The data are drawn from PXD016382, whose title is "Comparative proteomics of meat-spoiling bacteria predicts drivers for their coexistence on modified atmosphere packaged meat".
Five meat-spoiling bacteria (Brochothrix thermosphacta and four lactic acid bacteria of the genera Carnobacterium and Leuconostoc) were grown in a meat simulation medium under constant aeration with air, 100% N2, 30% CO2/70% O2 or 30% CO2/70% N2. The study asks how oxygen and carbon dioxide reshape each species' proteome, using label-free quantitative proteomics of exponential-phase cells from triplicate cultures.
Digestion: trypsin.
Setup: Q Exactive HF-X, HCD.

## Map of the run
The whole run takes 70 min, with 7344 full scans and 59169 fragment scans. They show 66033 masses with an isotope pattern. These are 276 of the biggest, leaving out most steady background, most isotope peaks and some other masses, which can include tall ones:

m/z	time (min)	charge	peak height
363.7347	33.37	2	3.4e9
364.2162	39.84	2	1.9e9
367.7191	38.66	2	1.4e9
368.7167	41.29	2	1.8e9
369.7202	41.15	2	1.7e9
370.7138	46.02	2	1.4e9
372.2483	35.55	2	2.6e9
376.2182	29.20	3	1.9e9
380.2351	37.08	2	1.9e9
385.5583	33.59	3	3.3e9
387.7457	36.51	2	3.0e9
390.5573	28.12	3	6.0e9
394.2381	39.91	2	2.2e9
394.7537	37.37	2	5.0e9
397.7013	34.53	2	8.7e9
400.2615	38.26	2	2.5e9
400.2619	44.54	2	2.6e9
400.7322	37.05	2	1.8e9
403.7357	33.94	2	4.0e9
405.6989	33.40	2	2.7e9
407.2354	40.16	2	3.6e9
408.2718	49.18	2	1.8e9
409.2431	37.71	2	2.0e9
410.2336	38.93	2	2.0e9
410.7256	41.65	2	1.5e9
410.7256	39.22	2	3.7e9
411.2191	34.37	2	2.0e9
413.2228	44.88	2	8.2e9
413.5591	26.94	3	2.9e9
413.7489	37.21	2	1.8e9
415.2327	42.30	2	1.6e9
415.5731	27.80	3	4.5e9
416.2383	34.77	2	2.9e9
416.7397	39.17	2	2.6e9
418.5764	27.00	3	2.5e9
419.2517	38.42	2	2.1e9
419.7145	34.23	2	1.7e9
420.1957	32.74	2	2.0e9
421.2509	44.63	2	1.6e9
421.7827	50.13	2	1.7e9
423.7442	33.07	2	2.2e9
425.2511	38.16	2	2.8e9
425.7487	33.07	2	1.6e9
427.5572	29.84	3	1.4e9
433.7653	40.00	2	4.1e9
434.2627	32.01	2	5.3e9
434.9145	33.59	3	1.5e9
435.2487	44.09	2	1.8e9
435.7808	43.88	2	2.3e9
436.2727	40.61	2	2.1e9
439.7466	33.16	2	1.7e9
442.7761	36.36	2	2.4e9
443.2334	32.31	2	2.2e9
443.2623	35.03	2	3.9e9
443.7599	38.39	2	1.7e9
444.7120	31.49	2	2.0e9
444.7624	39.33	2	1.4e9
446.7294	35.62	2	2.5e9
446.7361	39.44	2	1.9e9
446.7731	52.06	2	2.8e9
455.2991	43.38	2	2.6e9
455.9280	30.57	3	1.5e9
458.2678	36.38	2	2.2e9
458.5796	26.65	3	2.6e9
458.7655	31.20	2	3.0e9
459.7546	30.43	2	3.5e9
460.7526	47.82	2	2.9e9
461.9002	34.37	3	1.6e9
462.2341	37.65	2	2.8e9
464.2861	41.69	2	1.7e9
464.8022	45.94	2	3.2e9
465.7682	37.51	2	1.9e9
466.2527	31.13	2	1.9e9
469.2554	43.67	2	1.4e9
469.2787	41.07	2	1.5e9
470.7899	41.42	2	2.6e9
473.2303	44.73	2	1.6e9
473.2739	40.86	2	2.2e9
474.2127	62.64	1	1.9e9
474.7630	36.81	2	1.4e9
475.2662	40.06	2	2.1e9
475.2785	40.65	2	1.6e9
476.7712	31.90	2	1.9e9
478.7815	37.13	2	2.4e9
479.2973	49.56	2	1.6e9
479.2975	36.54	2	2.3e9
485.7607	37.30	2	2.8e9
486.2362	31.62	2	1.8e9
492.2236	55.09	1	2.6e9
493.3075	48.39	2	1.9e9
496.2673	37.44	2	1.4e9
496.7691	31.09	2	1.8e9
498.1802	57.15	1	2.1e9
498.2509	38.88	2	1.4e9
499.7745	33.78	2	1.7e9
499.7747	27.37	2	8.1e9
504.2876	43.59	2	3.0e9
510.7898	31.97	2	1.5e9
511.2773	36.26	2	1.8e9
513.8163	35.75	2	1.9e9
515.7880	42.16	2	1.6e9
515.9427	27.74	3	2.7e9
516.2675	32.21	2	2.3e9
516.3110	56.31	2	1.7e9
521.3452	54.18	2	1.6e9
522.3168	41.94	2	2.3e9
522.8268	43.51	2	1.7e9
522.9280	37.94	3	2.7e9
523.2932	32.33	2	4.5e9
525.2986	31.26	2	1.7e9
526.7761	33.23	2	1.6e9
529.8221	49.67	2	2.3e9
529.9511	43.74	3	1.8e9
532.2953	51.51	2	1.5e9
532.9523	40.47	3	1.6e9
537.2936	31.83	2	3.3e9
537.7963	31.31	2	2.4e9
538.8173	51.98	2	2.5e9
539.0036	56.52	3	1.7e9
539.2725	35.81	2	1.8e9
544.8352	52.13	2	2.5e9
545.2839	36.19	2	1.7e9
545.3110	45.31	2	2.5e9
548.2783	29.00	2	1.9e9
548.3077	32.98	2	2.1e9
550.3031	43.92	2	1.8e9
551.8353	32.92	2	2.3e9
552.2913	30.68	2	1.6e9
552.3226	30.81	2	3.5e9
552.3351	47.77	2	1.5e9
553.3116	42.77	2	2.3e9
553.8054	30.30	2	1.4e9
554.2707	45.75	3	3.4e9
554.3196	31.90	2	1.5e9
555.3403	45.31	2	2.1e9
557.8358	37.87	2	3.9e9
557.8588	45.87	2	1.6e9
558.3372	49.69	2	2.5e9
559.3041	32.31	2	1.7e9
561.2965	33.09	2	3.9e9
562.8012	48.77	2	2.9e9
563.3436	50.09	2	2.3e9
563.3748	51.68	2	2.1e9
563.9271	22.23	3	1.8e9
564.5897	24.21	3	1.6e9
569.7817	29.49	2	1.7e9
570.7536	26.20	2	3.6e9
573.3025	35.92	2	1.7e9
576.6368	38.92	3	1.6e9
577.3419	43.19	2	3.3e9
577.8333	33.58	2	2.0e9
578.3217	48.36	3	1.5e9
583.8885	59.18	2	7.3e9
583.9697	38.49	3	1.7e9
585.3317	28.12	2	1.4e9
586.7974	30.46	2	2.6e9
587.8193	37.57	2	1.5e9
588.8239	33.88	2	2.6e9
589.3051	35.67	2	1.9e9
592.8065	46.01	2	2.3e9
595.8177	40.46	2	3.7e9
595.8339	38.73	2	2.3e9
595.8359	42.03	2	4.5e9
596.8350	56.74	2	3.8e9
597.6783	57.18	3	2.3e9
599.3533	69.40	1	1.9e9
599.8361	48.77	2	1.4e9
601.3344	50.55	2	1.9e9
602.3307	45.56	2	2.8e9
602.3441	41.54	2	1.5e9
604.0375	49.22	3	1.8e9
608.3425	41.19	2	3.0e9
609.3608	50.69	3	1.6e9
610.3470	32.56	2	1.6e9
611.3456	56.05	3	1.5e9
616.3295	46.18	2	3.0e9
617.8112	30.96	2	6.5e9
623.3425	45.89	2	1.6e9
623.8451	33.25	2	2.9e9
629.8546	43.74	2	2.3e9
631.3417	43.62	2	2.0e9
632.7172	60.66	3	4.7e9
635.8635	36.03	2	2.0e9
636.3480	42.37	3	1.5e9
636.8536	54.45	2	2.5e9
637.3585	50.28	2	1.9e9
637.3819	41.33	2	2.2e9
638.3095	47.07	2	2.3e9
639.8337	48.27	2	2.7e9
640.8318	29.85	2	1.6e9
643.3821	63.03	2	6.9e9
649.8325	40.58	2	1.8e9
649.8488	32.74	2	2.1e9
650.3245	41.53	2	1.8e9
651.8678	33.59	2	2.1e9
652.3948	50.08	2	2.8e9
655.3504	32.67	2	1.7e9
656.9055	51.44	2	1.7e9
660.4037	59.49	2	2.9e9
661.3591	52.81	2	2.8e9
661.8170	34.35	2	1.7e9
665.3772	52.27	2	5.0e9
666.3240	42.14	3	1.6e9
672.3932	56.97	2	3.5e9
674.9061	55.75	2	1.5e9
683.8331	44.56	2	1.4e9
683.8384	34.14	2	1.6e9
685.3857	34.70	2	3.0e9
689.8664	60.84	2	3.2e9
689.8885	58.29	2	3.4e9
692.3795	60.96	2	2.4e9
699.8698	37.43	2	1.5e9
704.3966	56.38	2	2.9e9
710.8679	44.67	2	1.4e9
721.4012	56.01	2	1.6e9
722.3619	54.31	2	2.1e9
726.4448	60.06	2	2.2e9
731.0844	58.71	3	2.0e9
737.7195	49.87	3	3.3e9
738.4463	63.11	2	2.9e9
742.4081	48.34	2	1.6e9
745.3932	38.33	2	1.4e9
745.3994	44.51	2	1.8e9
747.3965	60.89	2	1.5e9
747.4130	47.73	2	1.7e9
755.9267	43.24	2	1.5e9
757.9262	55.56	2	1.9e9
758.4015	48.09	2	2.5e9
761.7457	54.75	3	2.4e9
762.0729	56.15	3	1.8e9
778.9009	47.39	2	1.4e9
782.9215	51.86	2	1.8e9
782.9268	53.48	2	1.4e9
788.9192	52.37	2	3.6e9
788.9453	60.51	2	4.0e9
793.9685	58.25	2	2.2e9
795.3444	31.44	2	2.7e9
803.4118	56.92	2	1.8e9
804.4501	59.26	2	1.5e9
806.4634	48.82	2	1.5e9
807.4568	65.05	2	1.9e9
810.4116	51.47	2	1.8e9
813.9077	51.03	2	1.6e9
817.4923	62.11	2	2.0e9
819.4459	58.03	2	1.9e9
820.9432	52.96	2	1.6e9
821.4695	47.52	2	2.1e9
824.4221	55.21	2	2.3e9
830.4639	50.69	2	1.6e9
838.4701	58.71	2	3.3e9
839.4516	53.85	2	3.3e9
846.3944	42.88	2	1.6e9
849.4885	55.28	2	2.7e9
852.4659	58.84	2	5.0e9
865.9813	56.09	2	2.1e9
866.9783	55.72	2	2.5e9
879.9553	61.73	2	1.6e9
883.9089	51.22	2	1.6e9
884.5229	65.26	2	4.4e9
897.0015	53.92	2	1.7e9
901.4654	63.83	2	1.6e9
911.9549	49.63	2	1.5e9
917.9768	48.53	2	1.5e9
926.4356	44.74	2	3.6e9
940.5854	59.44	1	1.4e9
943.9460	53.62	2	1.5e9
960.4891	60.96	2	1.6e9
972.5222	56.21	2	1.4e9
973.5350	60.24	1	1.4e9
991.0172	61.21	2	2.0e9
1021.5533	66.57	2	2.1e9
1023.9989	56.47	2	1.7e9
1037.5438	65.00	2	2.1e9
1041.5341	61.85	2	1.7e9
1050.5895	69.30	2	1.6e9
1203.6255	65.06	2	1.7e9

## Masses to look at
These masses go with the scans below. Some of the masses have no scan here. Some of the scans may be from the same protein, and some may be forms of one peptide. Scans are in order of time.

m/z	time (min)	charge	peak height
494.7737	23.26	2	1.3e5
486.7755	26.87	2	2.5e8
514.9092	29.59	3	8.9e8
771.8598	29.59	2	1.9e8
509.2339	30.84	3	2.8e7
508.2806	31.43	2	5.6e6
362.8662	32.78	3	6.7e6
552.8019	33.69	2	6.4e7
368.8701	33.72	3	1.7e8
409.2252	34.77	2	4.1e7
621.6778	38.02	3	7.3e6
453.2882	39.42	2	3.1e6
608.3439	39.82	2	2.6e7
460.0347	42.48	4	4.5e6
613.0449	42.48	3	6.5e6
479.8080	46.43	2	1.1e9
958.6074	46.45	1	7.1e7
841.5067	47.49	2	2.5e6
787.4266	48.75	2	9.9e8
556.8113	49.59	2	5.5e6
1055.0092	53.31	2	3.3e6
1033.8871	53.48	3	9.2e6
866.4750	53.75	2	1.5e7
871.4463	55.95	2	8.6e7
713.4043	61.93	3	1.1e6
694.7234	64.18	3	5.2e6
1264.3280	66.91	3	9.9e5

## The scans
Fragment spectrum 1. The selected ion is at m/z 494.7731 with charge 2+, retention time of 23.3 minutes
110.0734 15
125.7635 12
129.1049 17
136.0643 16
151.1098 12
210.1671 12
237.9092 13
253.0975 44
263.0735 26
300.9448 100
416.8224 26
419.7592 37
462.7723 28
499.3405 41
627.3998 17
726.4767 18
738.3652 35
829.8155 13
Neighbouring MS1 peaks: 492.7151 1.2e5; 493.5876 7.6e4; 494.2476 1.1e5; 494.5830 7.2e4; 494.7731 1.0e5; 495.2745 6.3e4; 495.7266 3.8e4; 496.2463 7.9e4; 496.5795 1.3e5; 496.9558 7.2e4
Assignments:
y4: 499.3405
y5 +Q: 627.3998
b2 +DM[+15.9949]: 263.0735
Putative IDs:
  DM[+15.9949]VQPVKR [90%]
Protein: Dihydrolipoyl dehydrogenase (lpdA, A0A1D2LH46)

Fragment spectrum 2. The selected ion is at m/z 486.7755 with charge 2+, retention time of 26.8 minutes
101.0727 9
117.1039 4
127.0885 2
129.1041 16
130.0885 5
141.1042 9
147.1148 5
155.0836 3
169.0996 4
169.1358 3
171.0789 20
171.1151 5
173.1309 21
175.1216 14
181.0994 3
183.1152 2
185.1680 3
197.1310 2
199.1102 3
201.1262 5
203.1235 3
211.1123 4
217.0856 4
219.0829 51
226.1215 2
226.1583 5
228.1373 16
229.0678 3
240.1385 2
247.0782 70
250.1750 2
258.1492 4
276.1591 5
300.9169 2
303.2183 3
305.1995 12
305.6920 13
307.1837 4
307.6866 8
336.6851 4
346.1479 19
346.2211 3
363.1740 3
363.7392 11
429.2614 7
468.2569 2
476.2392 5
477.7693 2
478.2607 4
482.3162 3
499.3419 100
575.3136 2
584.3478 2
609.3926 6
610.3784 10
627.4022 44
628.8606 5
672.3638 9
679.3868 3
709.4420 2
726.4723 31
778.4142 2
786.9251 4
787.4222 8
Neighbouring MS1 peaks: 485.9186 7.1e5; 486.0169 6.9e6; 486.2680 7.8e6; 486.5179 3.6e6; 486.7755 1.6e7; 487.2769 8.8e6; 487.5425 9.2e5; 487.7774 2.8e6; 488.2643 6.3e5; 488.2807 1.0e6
Relative to scan 1, this peptide measures about 16.00 Da lighter. Recurring here: scan 1's y4 and y5. Moved by the same mass: that scan's b2 to 247.0782.
Assignments:
y1 +R: 175.1216
y2 +K: 303.2183
y4 +PV: 499.3419
y4^2: 250.1750
y5 +Q: 627.4022
y6 +V: 726.4723
y6^2: 363.7392
y7^2 +M: 429.2614
b2 +DM: 247.0782
b3 +V: 346.1479
y4-17: 482.3162
y5-17: 610.3784
y5-17^2: 305.6920
y6-17: 709.4420
b2-18: 229.0678
a2: 219.0829
prec-18^2: 477.7693
prec-17^2: 478.2607
int PV-28: 169.1358
int PV: 197.1310
int QP: 226.1215
int VQ: 228.1373
immonium Q: 101.0727
Putative IDs:
  DMVQPVKR [99%]
Protein: Dihydrolipoyl dehydrogenase (lpdA, A0A1D2LH46)

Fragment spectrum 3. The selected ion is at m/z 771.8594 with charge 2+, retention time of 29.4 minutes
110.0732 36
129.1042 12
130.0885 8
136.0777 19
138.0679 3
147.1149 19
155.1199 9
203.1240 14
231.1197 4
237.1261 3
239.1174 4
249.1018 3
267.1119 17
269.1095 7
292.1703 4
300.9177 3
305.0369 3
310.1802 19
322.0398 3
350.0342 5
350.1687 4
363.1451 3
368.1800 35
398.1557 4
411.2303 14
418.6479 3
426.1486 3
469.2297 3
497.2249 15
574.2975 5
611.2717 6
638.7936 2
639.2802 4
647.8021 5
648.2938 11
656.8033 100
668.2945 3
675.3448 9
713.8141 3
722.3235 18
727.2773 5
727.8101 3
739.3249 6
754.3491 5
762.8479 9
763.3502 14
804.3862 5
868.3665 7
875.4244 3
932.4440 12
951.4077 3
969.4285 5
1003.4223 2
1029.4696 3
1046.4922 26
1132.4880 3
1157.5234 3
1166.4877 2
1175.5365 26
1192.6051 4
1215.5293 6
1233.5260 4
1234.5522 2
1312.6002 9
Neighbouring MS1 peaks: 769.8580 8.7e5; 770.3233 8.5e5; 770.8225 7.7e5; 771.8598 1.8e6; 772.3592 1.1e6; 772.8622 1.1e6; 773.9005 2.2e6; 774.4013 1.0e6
Assignments:
y1 +K: 147.1149
y2 +Y: 310.1802
y3 +T: 411.2303
y4 +Y: 574.2975
y5 +T: 675.3448
y6 +E: 804.3862
y7 +A: 875.4244
y8 +G: 932.4440
y9 +N: 1046.4922
y10 +E: 1175.5365
y11 +H: 1312.6002
y11^2: 656.8033
y12^2 +M: 722.3235
b2 +VM: 231.1197
b3 +H: 368.1800
b4 +E: 497.2249
b5 +N: 611.2717
b6 +G: 668.2945
b7 +A: 739.3249
b8 +E: 868.3665
b9 +T: 969.4285
b10 +Y: 1132.4880
b11 +T: 1233.5260
y1-18: 129.1042
y1-17: 130.0885
y2-18: 292.1703
y9-17: 1029.4696
y10-18: 1157.5234
y11-18^2: 647.8021
y11-17^2: 648.2938
y12-17^2: 713.8141
b3-18: 350.1687
b9-18: 951.4077
b11-18: 1215.5293
a2: 203.1240
a4: 469.2297
prec-18^2: 762.8479
prec-17^2: 763.3502
int HE-28: 239.1174
int HE-18: 249.1018
int HE: 267.1119
int MH: 269.1095
int MHE: 398.1557
immonium H: 110.0732
immonium Y: 136.0777
Putative IDs:
  VMHENGAETYTYK [99%]
Protein: Dihydrolipoyl dehydrogenase (lpdA, A0A1D2LH46)

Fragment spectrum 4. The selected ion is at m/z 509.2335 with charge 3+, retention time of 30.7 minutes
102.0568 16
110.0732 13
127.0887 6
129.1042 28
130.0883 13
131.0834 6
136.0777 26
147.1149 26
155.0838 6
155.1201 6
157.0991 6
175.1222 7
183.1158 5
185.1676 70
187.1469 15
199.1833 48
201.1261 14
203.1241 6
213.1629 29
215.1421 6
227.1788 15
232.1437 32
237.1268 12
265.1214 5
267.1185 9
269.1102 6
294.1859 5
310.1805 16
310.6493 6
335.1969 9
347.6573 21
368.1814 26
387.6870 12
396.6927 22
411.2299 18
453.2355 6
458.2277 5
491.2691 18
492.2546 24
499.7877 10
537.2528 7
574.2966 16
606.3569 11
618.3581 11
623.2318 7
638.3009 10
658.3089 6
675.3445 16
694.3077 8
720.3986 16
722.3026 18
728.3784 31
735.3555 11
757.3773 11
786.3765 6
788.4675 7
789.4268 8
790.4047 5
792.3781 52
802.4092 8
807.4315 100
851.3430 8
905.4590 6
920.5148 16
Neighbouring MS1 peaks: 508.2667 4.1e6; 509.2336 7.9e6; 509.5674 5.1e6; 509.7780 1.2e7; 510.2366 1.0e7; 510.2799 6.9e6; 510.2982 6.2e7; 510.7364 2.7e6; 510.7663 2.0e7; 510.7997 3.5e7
Compared with scan 3, the neutral mass is about 17.03 Da lighter. The peaks in common include that scan's b3, y1, y2, y3, y4 and y5. Moved by the same mass: that scan's b7 to 722.3026, b8 to 851.3430.
Assignments:
y1 +K: 147.1149
y2 +Y: 310.1805
y3 +T: 411.2299
y4 +Y: 574.2966
y5 +T: 675.3445
b3 +VMH: 368.1814
b7: 722.3026
b8 +E: 851.3430
y1-18: 129.1042
y1-17: 130.0883
y6-18: 786.3765
a2: 203.1241
a7: 694.3077
immonium E: 102.0568
immonium H: 110.0732
immonium Y: 136.0777
Putative IDs:
  VMHEN[-17.0265]GAETYTYK [70%]
Protein: Dihydrolipoyl dehydrogenase (lpdA, A0A1D2LH46), if the peptide is right

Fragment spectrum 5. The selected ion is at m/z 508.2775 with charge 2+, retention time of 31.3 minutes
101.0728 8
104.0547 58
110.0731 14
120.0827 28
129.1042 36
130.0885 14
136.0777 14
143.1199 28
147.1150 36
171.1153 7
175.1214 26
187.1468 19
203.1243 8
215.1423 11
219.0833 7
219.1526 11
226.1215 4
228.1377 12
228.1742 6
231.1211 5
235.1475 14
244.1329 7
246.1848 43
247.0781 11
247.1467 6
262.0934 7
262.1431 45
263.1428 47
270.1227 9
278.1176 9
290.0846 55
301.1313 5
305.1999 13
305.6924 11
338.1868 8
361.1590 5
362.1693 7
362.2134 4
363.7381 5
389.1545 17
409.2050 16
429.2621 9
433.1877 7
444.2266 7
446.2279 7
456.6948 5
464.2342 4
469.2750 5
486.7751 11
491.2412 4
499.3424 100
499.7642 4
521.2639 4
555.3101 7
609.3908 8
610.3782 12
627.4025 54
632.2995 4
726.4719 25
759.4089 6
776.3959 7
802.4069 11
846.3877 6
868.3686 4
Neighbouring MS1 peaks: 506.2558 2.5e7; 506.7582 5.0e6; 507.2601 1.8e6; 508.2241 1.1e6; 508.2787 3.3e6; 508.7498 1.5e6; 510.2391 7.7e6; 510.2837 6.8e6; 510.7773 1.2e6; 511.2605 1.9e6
Compared with scan 2, the neutral mass is about 43.00 Da heavier. The peaks in common include scan 2's y1, y4, y5, y6, y6^2 and y7^2. Shifted by that mass: that scan's b2 to 290.0846, b3 to 389.1545.
Assignments:
y1 +R: 175.1214
y4 +PVK: 499.3424
y5 +Q: 627.4025
y6 +V: 726.4719
y6^2: 363.7381
y7^2 +M: 429.2621
b2 +[+43.0058]-DM: 290.0846
b3 +V: 389.1545
y5-17: 610.3782
y5-17^2: 305.6924
a3: 361.1590
prec-17^2: 499.7642
immonium Q: 101.0728
immonium M: 104.0547
Putative IDs:
  [+43.0058]-DMVQPVKR [80%]
Protein: Dihydrolipoyl dehydrogenase (lpdA, A0A1D2LH46), if the peptide is right

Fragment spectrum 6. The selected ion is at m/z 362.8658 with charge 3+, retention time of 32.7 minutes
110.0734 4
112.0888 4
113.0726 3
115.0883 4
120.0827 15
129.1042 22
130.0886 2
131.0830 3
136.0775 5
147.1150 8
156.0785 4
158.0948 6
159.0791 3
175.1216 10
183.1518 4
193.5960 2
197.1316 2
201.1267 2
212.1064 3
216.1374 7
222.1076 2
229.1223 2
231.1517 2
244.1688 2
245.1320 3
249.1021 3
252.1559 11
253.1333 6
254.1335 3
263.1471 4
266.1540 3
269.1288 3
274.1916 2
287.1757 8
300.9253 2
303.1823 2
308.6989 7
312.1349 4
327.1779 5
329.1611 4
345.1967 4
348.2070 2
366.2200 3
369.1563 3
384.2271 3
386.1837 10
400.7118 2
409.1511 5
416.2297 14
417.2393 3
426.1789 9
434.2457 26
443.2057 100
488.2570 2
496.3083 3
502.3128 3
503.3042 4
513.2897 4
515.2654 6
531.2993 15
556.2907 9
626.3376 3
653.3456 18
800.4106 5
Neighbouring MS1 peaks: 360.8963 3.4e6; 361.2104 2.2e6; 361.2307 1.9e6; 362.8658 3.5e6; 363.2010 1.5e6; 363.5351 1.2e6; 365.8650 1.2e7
Assignments:
y1 +R: 175.1216
y3 +N[-17.0265]G: 329.1611
y4 +G: 386.1837
y4^2: 193.5960
y5 +G: 443.2057
y5^2: 222.1076
y6 +L: 556.2907
y7 +P: 653.3456
y7^2: 327.1779
y8 +F: 800.4106
y8^2: 400.7118
b2 +AS: 159.0791
b3 +K: 287.1757
b4 +F: 434.2457
b5 +P: 531.2993
b5^2: 266.1540
y1-17: 158.0948
y3-17: 312.1349
y4-17: 369.1563
y5-17: 426.1789
b5-18: 513.2897
a2: 131.0830
a5: 503.3042
int SK: 216.1374
int FP: 245.1320
immonium R-17: 112.0888
immonium F: 120.0827
Putative IDs:
  ASKFPLGGN[-17.0265]GR [70%]
Protein: Dihydrolipoyl dehydrogenase (lpdA, A0A1D2LH46), if the peptide is right

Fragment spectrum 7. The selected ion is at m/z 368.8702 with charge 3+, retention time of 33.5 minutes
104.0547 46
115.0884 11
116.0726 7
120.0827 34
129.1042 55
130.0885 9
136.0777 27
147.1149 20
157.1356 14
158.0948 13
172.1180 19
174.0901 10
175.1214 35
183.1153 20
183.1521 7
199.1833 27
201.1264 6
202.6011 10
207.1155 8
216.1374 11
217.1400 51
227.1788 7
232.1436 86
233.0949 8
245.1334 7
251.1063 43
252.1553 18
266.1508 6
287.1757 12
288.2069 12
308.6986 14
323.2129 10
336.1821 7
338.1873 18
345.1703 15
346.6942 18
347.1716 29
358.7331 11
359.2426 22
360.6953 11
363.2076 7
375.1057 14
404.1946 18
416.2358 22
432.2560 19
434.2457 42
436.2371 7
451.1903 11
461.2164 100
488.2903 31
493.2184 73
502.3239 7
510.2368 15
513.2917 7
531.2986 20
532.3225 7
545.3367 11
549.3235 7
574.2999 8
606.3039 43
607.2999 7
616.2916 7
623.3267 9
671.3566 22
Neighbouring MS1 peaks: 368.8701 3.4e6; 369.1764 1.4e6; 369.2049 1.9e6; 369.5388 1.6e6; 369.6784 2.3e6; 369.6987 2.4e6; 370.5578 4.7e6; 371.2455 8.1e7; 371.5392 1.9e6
Assignments:
y1 +R: 175.1214
y2 +G: 232.1436
y3 +N[+0.9840]: 347.1716
y3^2: 174.0901
y4 +G: 404.1946
y4^2: 202.6011
y5 +G: 461.2164
y6 +L: 574.2999
y7 +P: 671.3566
y7^2: 336.1821
b3 +ASK: 287.1757
b4 +F: 434.2457
b5 +P: 531.2986
b5^2: 266.1508
y1-17: 158.0948
b4-18: 416.2358
b5-18: 513.2917
int SKF: 363.2076
immonium F: 120.0827
Putative IDs:
  ASKFPLGGN[+0.9840]GR [99%]
Protein: Dihydrolipoyl dehydrogenase (lpdA, A0A1D2LH46)

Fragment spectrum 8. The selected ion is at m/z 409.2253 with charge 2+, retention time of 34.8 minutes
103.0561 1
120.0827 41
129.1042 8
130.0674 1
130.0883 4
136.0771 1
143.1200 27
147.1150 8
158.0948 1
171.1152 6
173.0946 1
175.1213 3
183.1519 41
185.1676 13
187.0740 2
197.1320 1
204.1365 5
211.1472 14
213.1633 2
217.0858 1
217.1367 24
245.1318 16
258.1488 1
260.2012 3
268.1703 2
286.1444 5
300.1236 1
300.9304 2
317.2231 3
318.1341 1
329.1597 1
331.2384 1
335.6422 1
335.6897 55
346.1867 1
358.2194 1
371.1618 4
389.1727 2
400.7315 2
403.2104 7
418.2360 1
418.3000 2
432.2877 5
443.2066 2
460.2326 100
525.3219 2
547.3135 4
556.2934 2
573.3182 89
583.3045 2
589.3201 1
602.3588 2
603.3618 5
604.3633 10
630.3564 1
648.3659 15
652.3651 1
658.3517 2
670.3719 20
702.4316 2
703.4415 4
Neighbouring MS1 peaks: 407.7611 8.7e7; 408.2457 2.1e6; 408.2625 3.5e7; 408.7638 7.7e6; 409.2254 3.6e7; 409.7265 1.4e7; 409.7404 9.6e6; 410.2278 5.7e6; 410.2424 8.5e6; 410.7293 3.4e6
Assignments:
y1 +R: 175.1213
y3 +NG: 346.1867
y4 +G: 403.2104
y5 +G: 460.2326
y6 +L: 573.3182
y7 +P: 670.3719
y7^2: 335.6897
b2 +FP: 245.1318
b3 +L: 358.2194
y1-17: 158.0948
y3-17: 329.1597
y5-17: 443.2066
y6-17: 556.2934
a2: 217.1367
int PL-28: 183.1519
int PL: 211.1472
int PLG: 268.1703
immonium F: 120.0827
Putative IDs:
  FPLGGNGR [99%]
Protein: Dihydrolipoyl dehydrogenase (lpdA, A0A1D2LH46)
Further peaks fit a co-eluting peptide: GLTDTALK/2 at m/z 409.74, with y1 147.1150, b2 171.1152, y2 260.2012, y3 331.2384, y4 432.2877, y5 547.3135, y6 648.3659

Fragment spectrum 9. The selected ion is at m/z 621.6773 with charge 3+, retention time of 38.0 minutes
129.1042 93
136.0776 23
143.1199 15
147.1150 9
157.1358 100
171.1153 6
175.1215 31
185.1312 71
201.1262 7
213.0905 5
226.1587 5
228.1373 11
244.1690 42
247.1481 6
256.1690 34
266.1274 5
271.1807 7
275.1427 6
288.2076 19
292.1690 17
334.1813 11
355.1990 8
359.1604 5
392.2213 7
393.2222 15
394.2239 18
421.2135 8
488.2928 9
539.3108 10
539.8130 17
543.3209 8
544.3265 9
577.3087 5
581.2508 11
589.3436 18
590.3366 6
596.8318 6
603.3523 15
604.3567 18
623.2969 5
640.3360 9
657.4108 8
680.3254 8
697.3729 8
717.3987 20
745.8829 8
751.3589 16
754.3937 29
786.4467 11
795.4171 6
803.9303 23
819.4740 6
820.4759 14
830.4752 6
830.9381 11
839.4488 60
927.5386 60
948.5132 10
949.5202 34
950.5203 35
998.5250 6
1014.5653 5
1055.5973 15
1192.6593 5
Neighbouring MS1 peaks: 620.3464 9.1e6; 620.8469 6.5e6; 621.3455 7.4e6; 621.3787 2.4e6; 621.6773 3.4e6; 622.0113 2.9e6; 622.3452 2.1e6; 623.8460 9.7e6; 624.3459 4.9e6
Assignments:
y1 +R: 175.1215
y2 +I: 288.2076
y4 +AE: 488.2928
y5 +T: 589.3436
y6 +Q: 717.3987
y8 +PL: 927.5386
y9 +Q: 1055.5973
y10 +H: 1192.6593
y10^2: 596.8318
y12^2 +NS: 697.3729
y13^2 +N: 754.3937
y14^2 +V: 803.9303
y15^2 +A: 839.4488
b2 +AL: 185.1312
b3 +A: 256.1690
y2-17: 271.1807
y13-17^2: 745.8829
y14-17^2: 795.4171
y15-17^2: 830.9381
a2: 157.1358
int AV-28: 143.1199
int AV: 171.1153
int HQ: 266.1274
int PLQTAE: 640.3360
Putative IDs:
  ALAVNNSHQPLQTAEIR isolated at M+1 [99%]
Protein: Uncharacterized protein (BTBSAS_10130, A0A2X0QX49)

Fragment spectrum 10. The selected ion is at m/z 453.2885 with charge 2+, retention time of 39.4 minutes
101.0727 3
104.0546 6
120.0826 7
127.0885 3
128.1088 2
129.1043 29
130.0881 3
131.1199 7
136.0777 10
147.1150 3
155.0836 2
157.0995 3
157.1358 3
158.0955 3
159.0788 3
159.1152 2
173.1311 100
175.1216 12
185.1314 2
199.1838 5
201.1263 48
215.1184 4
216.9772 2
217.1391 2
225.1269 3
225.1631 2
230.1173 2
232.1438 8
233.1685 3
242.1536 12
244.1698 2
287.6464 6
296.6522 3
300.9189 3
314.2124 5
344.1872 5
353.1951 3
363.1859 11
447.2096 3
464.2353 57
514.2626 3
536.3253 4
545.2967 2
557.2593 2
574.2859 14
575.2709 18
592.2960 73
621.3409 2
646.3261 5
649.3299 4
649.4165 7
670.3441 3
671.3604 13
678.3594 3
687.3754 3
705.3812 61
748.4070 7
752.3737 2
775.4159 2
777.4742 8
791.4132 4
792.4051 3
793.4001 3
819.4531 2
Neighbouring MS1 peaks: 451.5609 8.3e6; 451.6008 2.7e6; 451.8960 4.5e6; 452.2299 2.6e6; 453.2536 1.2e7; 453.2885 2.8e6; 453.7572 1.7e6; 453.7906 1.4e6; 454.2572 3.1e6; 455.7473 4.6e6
Assignments:
y1 +R: 175.1216
y4 +FTL: 536.3253
y6 +QL: 777.4742
y1-17: 158.0955
immonium F: 120.0826
Putative IDs:
  KQLFTLR [85%]
Protein: Uncharacterized protein (BTBSAS_10130, A0A2X0QX49)

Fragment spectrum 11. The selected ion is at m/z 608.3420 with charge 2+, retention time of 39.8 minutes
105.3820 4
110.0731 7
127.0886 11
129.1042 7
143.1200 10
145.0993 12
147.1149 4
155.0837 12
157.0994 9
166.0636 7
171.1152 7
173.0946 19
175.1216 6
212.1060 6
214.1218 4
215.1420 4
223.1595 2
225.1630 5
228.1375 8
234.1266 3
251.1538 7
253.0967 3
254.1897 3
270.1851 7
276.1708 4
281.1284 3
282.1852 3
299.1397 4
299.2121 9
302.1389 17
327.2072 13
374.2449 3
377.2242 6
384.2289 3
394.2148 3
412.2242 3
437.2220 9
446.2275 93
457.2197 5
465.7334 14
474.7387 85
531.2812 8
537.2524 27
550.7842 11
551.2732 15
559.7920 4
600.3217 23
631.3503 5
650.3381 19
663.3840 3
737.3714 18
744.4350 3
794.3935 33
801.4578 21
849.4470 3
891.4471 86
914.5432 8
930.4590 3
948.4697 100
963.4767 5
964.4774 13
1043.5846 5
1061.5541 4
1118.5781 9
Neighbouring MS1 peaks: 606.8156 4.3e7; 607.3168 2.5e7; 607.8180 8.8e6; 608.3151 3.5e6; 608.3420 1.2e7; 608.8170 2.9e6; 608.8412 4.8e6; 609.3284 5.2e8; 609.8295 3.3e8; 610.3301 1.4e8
Assignments:
y1 +K: 147.1149
y4 +AGV: 374.2449
y6 +EQ: 631.3503
y7 +L: 744.4350
y8 +G: 801.4578
y9 +I: 914.5432
y10 +E: 1043.5846
b2 +TA: 173.0946
b3 +E: 302.1389
y1-18: 129.1042
b2-18: 155.0837
a2: 145.0993
Putative IDs:
  TAEIGLEQAGVK [90%]
Protein: Dihydrolipoyl dehydrogenase (lpdA, A0A1D2LH46)

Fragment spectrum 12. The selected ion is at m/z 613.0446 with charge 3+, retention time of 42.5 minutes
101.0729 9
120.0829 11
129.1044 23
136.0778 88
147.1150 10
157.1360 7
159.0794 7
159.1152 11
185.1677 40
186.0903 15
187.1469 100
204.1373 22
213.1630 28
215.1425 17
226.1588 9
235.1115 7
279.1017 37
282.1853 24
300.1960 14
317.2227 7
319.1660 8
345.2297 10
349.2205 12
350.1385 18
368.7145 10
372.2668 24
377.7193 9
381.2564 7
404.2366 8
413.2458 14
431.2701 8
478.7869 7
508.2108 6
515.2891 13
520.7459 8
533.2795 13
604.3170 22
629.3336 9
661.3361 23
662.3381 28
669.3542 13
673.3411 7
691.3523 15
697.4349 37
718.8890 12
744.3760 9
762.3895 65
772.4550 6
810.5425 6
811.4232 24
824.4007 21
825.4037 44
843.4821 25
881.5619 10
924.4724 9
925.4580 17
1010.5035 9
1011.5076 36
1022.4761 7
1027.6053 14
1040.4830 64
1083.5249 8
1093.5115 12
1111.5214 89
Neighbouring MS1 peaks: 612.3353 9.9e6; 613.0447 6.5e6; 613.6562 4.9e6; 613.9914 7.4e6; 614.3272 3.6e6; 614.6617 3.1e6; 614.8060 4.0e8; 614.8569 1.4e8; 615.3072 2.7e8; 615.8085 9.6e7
Assignments:
y1 +K: 147.1150
y3 +PK: 372.2668
y6 +PEV: 697.4349
y6^2: 349.2205
y8 +AL: 881.5619
b8: 843.4821
b9^2 +L: 478.7869
b10 +A: 1027.6053
y1-18: 129.1044
b2-17^2: 120.0829
b7-18^2: 377.7193
Putative IDs:
  RVLNSTTALALPEVPKK [90%]
Protein: Dihydrolipoyl dehydrogenase (lpdA, A0A1D2LH46)
Further peaks fit a co-eluting peptide: VLSVYGGSDIGR/2 at m/z 611.83, with b2 213.1630, b3 300.1960, y3 345.2297, y6 604.3170, y7 661.3361, y8 824.4007, y10 1010.5035

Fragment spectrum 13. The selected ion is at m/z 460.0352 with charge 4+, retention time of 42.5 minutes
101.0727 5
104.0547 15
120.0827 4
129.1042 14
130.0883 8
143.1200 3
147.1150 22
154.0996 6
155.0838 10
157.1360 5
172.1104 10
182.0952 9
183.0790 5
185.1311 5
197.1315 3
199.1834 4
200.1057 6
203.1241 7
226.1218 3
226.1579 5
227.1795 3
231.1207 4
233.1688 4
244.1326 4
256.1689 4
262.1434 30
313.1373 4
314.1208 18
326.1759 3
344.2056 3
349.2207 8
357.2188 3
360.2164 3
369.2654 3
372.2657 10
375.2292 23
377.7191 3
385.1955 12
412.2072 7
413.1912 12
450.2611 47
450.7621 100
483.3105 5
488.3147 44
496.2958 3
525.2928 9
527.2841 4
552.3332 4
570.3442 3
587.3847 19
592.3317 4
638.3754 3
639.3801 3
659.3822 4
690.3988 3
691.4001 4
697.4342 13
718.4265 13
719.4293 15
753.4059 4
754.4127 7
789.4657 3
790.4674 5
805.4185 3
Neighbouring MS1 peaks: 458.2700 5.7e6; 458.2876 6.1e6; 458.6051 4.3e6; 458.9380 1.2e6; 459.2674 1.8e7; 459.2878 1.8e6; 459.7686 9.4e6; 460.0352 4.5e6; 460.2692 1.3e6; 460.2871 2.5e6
Same neutral mass as scan 12, in a different charge state and at about the same time. Recurring here: that scan's y1, y3, y6 and y6^2.
Assignments:
y1 +K: 147.1150
y3 +PK: 372.2657
y6 +PEV: 697.4342
y6^2: 349.2207
b3 +RVL: 369.2654
b4 +N: 483.3105
b5 +S: 570.3442
y1-18: 129.1042
y1-17: 130.0883
b2-17^2: 120.0827
b5-18: 552.3332
b7-18^2: 377.7191
Putative IDs:
  RVLNSTTALALPEVPKK [90%]
Protein: Dihydrolipoyl dehydrogenase (lpdA, A0A1D2LH46)

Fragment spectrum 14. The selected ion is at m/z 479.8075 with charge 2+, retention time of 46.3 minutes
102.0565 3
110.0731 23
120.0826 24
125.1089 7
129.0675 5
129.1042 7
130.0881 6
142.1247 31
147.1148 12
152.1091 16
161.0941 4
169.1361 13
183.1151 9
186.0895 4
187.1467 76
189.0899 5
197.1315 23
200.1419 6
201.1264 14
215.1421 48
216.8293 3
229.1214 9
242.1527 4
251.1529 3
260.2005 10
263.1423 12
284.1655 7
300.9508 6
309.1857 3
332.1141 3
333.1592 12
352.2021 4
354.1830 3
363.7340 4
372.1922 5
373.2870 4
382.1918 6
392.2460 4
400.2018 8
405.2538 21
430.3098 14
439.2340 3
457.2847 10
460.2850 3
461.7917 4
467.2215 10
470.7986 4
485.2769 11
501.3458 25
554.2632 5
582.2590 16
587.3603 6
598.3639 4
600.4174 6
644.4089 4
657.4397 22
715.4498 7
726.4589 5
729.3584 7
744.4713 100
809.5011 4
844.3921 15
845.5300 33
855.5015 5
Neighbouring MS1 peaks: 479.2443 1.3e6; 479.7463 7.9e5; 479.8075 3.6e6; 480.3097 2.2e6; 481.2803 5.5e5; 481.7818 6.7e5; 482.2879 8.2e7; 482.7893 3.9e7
Assignments:
y1 +K: 147.1148
y2 +L: 260.2005
y3 +L: 373.2870
y4 +G: 430.3098
y5 +A: 501.3458
y6 +V: 600.4174
y7 +G: 657.4397
y8 +S: 744.4713
y9 +T: 845.5300
b2 +LT: 215.1421
y1-18: 129.1042
y1-17: 130.0881
y8-18: 726.4589
y8-18^2: 363.7340
b2-18: 197.1315
b3-18: 284.1655
a2: 187.1467
prec-18^2: 470.7986
int AG: 129.0675
int TS-28: 161.0941
int TS: 189.0899
int AGL: 242.1527
Putative IDs:
  LTSGVAGLLK [99%]
Protein: Dihydrolipoyl dehydrogenase (lpdA, A0A1D2LH46)

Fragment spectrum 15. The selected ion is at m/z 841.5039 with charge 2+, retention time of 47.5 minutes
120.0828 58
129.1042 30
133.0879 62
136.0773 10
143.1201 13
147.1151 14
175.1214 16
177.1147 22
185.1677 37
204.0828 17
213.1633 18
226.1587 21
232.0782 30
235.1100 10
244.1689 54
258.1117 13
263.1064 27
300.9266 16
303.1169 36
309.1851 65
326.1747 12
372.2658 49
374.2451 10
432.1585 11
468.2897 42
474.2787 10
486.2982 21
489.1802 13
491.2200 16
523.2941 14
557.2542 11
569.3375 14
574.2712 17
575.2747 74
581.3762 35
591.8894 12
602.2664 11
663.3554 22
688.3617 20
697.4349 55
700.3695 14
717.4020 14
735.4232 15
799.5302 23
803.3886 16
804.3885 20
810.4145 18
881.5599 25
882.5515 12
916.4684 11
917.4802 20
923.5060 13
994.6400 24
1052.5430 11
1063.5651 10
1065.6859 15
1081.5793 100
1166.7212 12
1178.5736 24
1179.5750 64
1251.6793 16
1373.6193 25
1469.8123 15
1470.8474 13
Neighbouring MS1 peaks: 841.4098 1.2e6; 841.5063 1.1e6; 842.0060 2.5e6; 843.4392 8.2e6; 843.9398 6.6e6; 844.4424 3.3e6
Compared with scan 13, the neutral mass is about 155.12 Da lighter. The peaks in common include scan 13's y1, y3 and y6.
Assignments:
y1 +K: 147.1151
y3 +PK: 372.2658
y6 +PEV: 697.4349
y8 +AL: 881.5599
y9 +L: 994.6400
y10 +A: 1065.6859
y14^2: 735.4232
b2 +VL: 213.1633
b7: 688.3617
y1-18: 129.1042
a2: 185.1677
Putative IDs:
  VLN[+0.9840]STTALALPEVPKK [90%]
Protein: Dihydrolipoyl dehydrogenase (lpdA, A0A1D2LH46)

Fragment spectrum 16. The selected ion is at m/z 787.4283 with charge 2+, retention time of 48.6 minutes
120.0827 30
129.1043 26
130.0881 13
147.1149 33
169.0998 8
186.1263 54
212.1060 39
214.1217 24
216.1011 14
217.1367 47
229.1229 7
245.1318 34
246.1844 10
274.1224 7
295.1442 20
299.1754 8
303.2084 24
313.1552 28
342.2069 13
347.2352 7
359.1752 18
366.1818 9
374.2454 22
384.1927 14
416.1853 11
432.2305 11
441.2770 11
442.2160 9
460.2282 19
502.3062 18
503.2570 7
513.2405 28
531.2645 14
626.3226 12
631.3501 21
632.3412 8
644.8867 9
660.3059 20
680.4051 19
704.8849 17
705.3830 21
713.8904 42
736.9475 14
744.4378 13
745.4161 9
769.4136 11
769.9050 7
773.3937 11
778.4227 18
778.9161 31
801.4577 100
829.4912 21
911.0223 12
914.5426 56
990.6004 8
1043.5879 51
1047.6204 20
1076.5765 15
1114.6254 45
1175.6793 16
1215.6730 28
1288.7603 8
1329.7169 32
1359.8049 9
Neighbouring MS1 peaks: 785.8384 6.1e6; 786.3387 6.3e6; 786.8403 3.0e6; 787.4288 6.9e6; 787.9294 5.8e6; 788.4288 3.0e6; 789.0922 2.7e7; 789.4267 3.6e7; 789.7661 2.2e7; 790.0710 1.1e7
Against scan 11, the neutral mass is about 358.17 Da heavier. The peaks in common include that scan's y1, y4, y6, y7, y8, y9 and y10. Moved by the same mass: scan 11's b2 to 531.2645 (b5 here), b3 to 660.3059 (b6 here).
Assignments:
y1 +K: 147.1149
y2 +V: 246.1844
y3 +G: 303.2084
y4 +A: 374.2454
y5 +Q: 502.3062
y6 +E: 631.3501
y7 +L: 744.4378
y8 +G: 801.4577
y9 +I: 914.5426
y10 +E: 1043.5879
y11 +A: 1114.6254
y12 +T: 1215.6730
y13 +N: 1329.7169
y14^2 +P: 713.8904
b2 +FP: 245.1318
b3 +N: 359.1752
b4 +T: 460.2282
b5 +A: 531.2645
b6 +E: 660.3059
b7 +I: 773.3937
y1-18: 129.1043
y1-17: 130.0881
y14-18^2: 704.8849
y14-17^2: 705.3830
b4-18: 442.2160
a2: 217.1367
a4: 432.2305
prec-18^2: 778.4227
prec-17^2: 778.9161
int PN: 212.1060
int NT: 216.1011
int PNT-18: 295.1442
int PNT: 313.1552
int PNTA: 384.1927
int NTAE: 416.1853
int PNTAE: 513.2405
int PNTAEI: 626.3226
immonium F: 120.0827
Putative IDs:
  FPNTAEIGLEQAGVK [99%]
Protein: Dihydrolipoyl dehydrogenase (lpdA, A0A1D2LH46)

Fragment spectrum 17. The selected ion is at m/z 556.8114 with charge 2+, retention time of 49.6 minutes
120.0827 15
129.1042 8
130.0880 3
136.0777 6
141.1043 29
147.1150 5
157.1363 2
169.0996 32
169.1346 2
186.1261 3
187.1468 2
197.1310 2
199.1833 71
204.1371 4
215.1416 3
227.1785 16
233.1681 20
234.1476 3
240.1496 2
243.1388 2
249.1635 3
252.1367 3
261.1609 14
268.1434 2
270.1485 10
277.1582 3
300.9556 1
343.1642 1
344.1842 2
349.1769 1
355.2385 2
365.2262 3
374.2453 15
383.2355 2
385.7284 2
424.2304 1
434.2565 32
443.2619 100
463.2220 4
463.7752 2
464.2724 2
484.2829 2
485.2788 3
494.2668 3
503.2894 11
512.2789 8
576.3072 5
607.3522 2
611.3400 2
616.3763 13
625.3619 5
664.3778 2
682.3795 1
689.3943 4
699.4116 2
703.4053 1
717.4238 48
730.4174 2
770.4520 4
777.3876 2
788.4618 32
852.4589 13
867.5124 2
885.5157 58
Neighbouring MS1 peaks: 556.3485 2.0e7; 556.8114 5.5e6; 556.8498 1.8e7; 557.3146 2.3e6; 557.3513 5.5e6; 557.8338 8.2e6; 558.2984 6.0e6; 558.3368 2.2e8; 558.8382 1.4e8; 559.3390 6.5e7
Assignments:
y1 +K: 147.1150
y2 +S: 234.1476
y3 +D: 349.1769
y4 +N: 463.2220
y5 +I: 576.3072
y6 +L: 689.3943
y7 +Y: 852.4589
b2 +FI: 261.1609
b3 +Y: 424.2304
y1-18: 129.1042
y1-17: 130.0880
a2: 233.1681
immonium F: 120.0827
immonium Y: 136.0777
Putative IDs:
  FIYLINDSK [90%]
Protein: Uncharacterized protein (BTBSAS_10130, A0A2X0QX49)
Further peaks fit a co-eluting peptide: LIPATLELGGK/2 at m/z 556.35, with y2 204.1371, b2 227.1785, y4 374.2453, y5 503.2894, y6 616.3763, y7 717.4238, y8 788.4618, y9 885.5157

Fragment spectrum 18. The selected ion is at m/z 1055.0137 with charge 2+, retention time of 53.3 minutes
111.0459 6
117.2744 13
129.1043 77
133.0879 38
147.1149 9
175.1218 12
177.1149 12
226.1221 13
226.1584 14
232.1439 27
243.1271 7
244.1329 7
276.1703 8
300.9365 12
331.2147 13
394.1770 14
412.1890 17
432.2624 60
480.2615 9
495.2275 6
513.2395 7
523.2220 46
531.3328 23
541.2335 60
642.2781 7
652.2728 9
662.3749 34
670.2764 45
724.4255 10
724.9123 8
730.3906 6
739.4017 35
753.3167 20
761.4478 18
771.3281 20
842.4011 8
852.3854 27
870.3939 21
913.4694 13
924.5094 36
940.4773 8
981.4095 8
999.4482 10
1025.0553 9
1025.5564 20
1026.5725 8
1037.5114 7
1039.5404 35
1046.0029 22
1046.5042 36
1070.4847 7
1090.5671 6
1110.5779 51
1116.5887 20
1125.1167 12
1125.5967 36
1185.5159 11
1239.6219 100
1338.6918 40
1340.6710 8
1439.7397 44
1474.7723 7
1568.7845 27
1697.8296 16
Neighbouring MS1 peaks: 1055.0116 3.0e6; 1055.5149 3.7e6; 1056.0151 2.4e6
Assignments:
y1 +R: 175.1218
y2 +G: 232.1439
y3 +V: 331.2147
y4 +T: 432.2624
y5 +V: 531.3328
y6 +M: 662.3749
y7 +V: 761.4478
y8 +Y: 924.5094
y9 +D: 1039.5404
y10 +A: 1110.5779
y11 +E: 1239.6219
y12 +V: 1338.6918
y13 +T: 1439.7397
y14 +E: 1568.7845
y15 +E: 1697.8296
y16^2 +K: 913.4694
b4: 412.1890
b5 +E: 541.2335
b6 +E: 670.2764
b7 +T: 771.3281
b8 +V: 870.3939
b9 +E: 999.4482
b10 +A: 1070.4847
b11 +D: 1185.5159
b4-18: 394.1770
b5-18: 523.2220
b6-18: 652.2728
b7-18: 753.3167
b8-18: 852.3854
a5: 513.2395
a6: 642.2781
a8: 842.4011
prec-18^2: 1046.0029
prec-17^2: 1046.5042
int DK: 244.1329
Putative IDs:
  AN[-17.0265]DKEETVEADYVMVTVGR [70%]
Protein: Dihydrolipoyl dehydrogenase (lpdA, A0A1D2LH46), if the peptide is right

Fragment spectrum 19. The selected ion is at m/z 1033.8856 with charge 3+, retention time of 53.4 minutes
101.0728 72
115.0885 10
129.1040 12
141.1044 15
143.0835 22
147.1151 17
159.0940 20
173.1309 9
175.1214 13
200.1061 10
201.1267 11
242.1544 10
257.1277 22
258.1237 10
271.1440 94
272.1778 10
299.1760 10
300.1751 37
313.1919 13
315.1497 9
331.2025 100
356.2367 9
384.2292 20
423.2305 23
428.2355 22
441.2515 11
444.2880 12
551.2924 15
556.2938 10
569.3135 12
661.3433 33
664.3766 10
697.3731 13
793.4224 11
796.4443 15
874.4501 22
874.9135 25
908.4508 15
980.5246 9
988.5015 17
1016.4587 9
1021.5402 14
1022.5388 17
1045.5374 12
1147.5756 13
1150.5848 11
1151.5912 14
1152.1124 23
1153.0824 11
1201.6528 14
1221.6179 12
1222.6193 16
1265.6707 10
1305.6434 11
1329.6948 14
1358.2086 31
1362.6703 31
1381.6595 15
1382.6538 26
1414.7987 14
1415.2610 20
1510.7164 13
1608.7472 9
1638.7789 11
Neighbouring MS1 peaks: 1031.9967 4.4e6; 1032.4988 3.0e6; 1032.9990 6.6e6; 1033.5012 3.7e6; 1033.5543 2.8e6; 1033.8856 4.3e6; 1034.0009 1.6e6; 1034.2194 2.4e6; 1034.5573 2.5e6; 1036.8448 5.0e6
Assignments:
y1 +K: 147.1151
y3 +PS: 331.2025
y4 +I: 444.2880
y6 +GC[+57.0215]: 661.3433
y8 +NV: 874.4501
y10 +C[+57.0215]L: 1147.5756
y12 +GT: 1305.6434
y13 +G: 1362.6703
y18^2: 988.5015
y21^2 +TLI: 1152.1124
y23^2 +QV: 1265.6707
y24^2 +Q: 1329.6948
y25^2 +G: 1358.2086
b2 +AA: 143.0835
b3 +Q: 271.1440
b4 +L: 384.2292
b5 +G: 441.2515
b6 +Q: 569.3135
b7 +Q: 697.3731
b8 +V: 796.4443
y1-18: 129.1040
y3-18: 313.1919
a2: 115.0885
a4: 356.2367
int VT-28: 173.1309
int AQ: 200.1061
int VT: 201.1267
int QL: 242.1544
int QQ: 257.1277
int QLG: 299.1760
immonium Q: 101.0728
Putative IDs:
  AAQLGQQVTLIEKENLGGTC[+57.0215]LNVGC[+57.0215]IPSK isolated at M+1 [99%]
Protein: Dihydrolipoyl dehydrogenase (lpdA, A0A1D2LH46)

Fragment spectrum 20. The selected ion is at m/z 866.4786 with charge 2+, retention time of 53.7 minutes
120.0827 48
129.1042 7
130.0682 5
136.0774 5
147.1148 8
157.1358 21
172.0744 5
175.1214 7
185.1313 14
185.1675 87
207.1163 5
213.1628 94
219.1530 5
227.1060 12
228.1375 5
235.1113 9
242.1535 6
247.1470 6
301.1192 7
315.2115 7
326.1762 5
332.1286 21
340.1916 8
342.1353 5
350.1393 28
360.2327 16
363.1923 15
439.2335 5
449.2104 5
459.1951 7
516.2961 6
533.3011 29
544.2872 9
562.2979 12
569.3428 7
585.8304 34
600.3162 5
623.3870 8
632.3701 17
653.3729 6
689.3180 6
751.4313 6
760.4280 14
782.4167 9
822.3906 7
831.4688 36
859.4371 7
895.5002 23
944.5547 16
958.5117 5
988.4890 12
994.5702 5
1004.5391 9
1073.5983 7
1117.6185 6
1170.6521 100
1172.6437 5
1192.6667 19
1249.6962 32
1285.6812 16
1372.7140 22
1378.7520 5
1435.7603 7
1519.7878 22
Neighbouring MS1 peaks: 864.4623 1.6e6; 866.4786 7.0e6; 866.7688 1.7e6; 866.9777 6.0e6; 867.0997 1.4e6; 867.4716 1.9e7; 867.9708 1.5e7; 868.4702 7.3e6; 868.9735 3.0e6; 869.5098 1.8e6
Assignments:
y1 +K: 147.1148
y3 +SE: 363.1923
y5 +GL: 533.3011
y6 +V: 632.3701
y7 +Q: 760.4280
y8 +A: 831.4688
y9 +I: 944.5547
y10 +E: 1073.5983
y11 +P: 1170.6521
y11^2: 585.8304
y12 +D: 1285.6812
y13 +S: 1372.7140
y14 +F: 1519.7878
b2 +IV: 213.1628
b3 +F: 360.2327
b5 +SD: 562.2979
y1-18: 129.1042
b5-18: 544.2872
a2: 185.1675
int IA-28: 157.1358
int IA: 185.1313
int FS-28: 207.1163
int VF-28: 219.1530
int PE: 227.1060
int QV: 228.1375
int FS: 235.1113
int VF: 247.1470
int FSD-18: 332.1286
int PEI: 340.1916
int DPE: 342.1353
int FSD: 350.1393
int VFSD: 449.2104
immonium F: 120.0827
Putative IDs:
  IVFSDPEIAQVGLSEK [99%]
Protein: Dihydrolipoyl dehydrogenase (lpdA, A0A1D2LH46)

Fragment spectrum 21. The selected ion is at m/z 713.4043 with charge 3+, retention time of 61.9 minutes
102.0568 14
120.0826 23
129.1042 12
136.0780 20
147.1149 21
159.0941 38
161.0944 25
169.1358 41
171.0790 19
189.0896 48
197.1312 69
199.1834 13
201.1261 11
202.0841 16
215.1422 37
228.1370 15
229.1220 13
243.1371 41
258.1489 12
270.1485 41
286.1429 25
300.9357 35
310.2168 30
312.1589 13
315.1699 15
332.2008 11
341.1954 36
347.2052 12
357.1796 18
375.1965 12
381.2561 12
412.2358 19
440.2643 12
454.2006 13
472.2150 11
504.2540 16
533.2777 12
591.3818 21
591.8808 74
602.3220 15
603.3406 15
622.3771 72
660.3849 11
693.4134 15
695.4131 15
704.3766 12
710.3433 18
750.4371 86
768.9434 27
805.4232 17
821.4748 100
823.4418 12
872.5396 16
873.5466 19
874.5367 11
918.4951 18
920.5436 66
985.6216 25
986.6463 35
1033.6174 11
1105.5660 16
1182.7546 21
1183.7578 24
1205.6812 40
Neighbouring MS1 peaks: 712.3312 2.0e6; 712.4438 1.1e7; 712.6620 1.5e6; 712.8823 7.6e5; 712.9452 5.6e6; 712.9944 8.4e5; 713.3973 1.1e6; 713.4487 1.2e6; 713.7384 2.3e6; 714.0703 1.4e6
Assignments:
y1 +K: 147.1149
y2 +H[+57.0215]: 341.1954
y3 +A: 412.2358
y5 +PL: 622.3771
y6 +A: 693.4134
y7 +G: 750.4371
y8 +A: 821.4748
y9 +V: 920.5436
y12 +GDI: 1205.6812
y12^2: 603.3406
y15^2 +FAI: 768.9434
b2 +TS: 189.0896
b4 +VS: 375.1965
b6 +NI: 602.3220
b11: 1105.5660
y1-18: 129.1042
b2-18: 171.0790
b3-18: 270.1485
b4-18: 357.1796
b5-17: 472.2150
a2: 161.0944
int DI-28: 201.1261
int SN: 202.0841
int NI: 228.1370
int DI: 229.1220
int IGD: 286.1429
int SNI: 315.1699
int IFA: 332.2008
immonium F: 120.0826
Putative IDs:
  TSVSNIFAIGDIVAGAPLAH[+57.0215]K [90%]
Protein: Dihydrolipoyl dehydrogenase (lpdA, A0A1D2LH46)

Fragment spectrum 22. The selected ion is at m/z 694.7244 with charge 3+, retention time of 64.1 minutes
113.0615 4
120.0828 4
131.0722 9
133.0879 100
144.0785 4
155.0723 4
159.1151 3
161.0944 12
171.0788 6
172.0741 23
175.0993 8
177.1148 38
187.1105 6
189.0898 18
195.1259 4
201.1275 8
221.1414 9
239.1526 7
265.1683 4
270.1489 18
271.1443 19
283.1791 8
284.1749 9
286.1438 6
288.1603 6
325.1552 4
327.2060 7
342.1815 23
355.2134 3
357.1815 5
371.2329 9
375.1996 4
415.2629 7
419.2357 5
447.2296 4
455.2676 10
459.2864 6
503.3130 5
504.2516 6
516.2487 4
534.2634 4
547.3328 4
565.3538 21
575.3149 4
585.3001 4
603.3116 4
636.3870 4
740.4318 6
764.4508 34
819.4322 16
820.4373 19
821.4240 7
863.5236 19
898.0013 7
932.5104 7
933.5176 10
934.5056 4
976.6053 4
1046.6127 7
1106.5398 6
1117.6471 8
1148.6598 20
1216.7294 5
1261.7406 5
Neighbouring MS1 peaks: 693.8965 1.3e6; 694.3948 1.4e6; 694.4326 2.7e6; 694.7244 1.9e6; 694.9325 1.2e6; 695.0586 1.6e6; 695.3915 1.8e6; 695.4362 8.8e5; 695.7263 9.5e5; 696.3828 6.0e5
Assignments:
y2 +HK: 284.1749
y3 +A: 355.2134
y5 +PL: 565.3538
y5^2: 283.1791
y6 +A: 636.3870
y8 +AG: 764.4508
y9 +V: 863.5236
y10 +I: 976.6053
y12 +GD: 1148.6598
y13 +I: 1261.7406
y15^2 +FA: 740.4318
y18^2 +SN[+0.9840]I: 898.0013
b2 +TS: 189.0898
b3 +V: 288.1603
b6 +SN[+0.9840]I: 603.3116
b8 +FA: 821.4240
b9 +I: 934.5056
b11 +GD: 1106.5398
b2-18: 171.0788
b3-18: 270.1489
b4-18: 357.1815
b6-18: 585.3001
a2: 161.0944
a6: 575.3149
int IGD: 286.1438
int N[+0.9840]IFA: 447.2296
immonium F: 120.0828
Putative IDs:
  TSVSN[+0.9840]IFAIGDIVAGAPLAHK [95%]
Protein: Dihydrolipoyl dehydrogenase (lpdA, A0A1D2LH46)

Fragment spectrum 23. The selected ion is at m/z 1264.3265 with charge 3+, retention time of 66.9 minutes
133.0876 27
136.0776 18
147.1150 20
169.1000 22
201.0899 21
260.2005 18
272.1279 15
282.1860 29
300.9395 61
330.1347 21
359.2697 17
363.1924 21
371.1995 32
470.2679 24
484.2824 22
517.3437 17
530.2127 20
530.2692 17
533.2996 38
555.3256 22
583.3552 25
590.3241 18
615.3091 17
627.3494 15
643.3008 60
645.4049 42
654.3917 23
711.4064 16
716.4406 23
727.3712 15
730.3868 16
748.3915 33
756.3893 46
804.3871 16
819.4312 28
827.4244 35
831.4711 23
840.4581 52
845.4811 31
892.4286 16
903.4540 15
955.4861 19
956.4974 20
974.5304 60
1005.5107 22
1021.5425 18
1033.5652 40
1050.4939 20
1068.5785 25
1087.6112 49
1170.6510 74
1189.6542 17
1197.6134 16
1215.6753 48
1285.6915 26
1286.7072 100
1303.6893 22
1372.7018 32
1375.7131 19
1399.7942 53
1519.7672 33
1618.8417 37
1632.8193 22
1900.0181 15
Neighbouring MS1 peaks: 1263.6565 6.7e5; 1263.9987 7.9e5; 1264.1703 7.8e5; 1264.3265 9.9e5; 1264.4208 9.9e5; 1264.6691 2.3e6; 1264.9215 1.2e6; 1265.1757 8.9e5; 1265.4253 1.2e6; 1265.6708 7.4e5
Assignments:
y1 +K: 147.1150
y3 +SE: 363.1924
y5 +GL: 533.2996
y8 +AQV: 831.4711
y11 +PEI: 1170.6510
y12 +D: 1285.6915
y13 +S: 1372.7018
y14 +F: 1519.7672
y15 +V: 1618.8417
y18 +PAI: 1900.0181
b4: 371.1995
b5 +V: 470.2679
b6 +I: 583.3552
b7 +A: 654.3917
b8 +G: 711.4064
b9 +E: 840.4581
int AAE: 272.1279
int PAI: 282.1860
immonium Y: 136.0776
Putative IDs:
  VAAEVIAGEPSEVDYIVM[+15.9949]PAIVFSDPEIAQVGLSEK isolated at M+2 [85%]
Protein: Dihydrolipoyl dehydrogenase (lpdA, A0A1D2LH46)

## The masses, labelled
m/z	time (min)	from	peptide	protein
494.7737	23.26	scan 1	DM[+15.9949]VQPVKR	lpdA
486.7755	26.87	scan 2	DMVQPVKR	lpdA
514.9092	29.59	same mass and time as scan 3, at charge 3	VMHENGAETYTYK	lpdA
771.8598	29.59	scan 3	VMHENGAETYTYK	lpdA
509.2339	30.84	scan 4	VMHEN[-17.0265]GAETYTYK (uncertain)	lpdA, if the peptide is right
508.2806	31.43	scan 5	[+43.0058]-DMVQPVKR (uncertain)	lpdA, if the peptide is right
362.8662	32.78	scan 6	ASKFPLGGN[-17.0265]GR (uncertain)	lpdA, if the peptide is right
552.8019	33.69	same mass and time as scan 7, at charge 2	ASKFPLGGN[+0.9840]GR	lpdA
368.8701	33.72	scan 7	ASKFPLGGN[+0.9840]GR	lpdA
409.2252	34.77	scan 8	FPLGGNGR	lpdA
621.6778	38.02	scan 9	ALAVNNSHQPLQTAEIR isolated at M+1	Uncharacterized protein (A0A2X0QX49)
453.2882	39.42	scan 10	KQLFTLR	Uncharacterized protein (A0A2X0QX49)
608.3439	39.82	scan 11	TAEIGLEQAGVK	lpdA
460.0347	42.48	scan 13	RVLNSTTALALPEVPKK	lpdA
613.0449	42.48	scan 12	RVLNSTTALALPEVPKK	lpdA
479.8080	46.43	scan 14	LTSGVAGLLK	lpdA
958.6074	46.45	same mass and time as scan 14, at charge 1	LTSGVAGLLK	lpdA
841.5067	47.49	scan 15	VLN[+0.9840]STTALALPEVPKK	lpdA
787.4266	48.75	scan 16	FPNTAEIGLEQAGVK	lpdA
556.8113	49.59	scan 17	FIYLINDSK	Uncharacterized protein (A0A2X0QX49)
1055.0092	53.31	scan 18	AN[-17.0265]DKEETVEADYVMVTVGR (uncertain)	lpdA, if the peptide is right
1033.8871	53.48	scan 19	AAQLGQQVTLIEKENLGGTC[+57.0215]LNVGC[+57.0215]IPSK isolated at M+1	lpdA
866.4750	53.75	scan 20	IVFSDPEIAQVGLSEK	lpdA
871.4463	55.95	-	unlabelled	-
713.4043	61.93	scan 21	TSVSNIFAIGDIVAGAPLAH[+57.0215]K	lpdA
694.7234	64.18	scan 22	TSVSN[+0.9840]IFAIGDIVAGAPLAHK	lpdA
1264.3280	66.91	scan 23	VAAEVIAGEPSEVDYIVM[+15.9949]PAIVFSDPEIAQVGLSEK isolated at M+2	lpdA

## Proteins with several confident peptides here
- Scans 1, 2, 3, 7, 8, 11, 12, 13, 14, 15, 16, 19, 20, 21, 22 and 23: 13 peptides of Dihydrolipoyl dehydrogenase (lpdA, A0A1D2LH46). These scans cover residues 28-56, 99-108, 129-141, 162-178, 218-225, 275-289, 304-324, 331-366 and 377-387 of its 467 residues. Scans 4, 5, 6 and 18 may belong here too.
- Scans 9, 10 and 17: 3 peptides of Uncharacterized protein (BTBSAS_10130, A0A2X0QX49). These scans cover residues 118-150 of its 192 residues.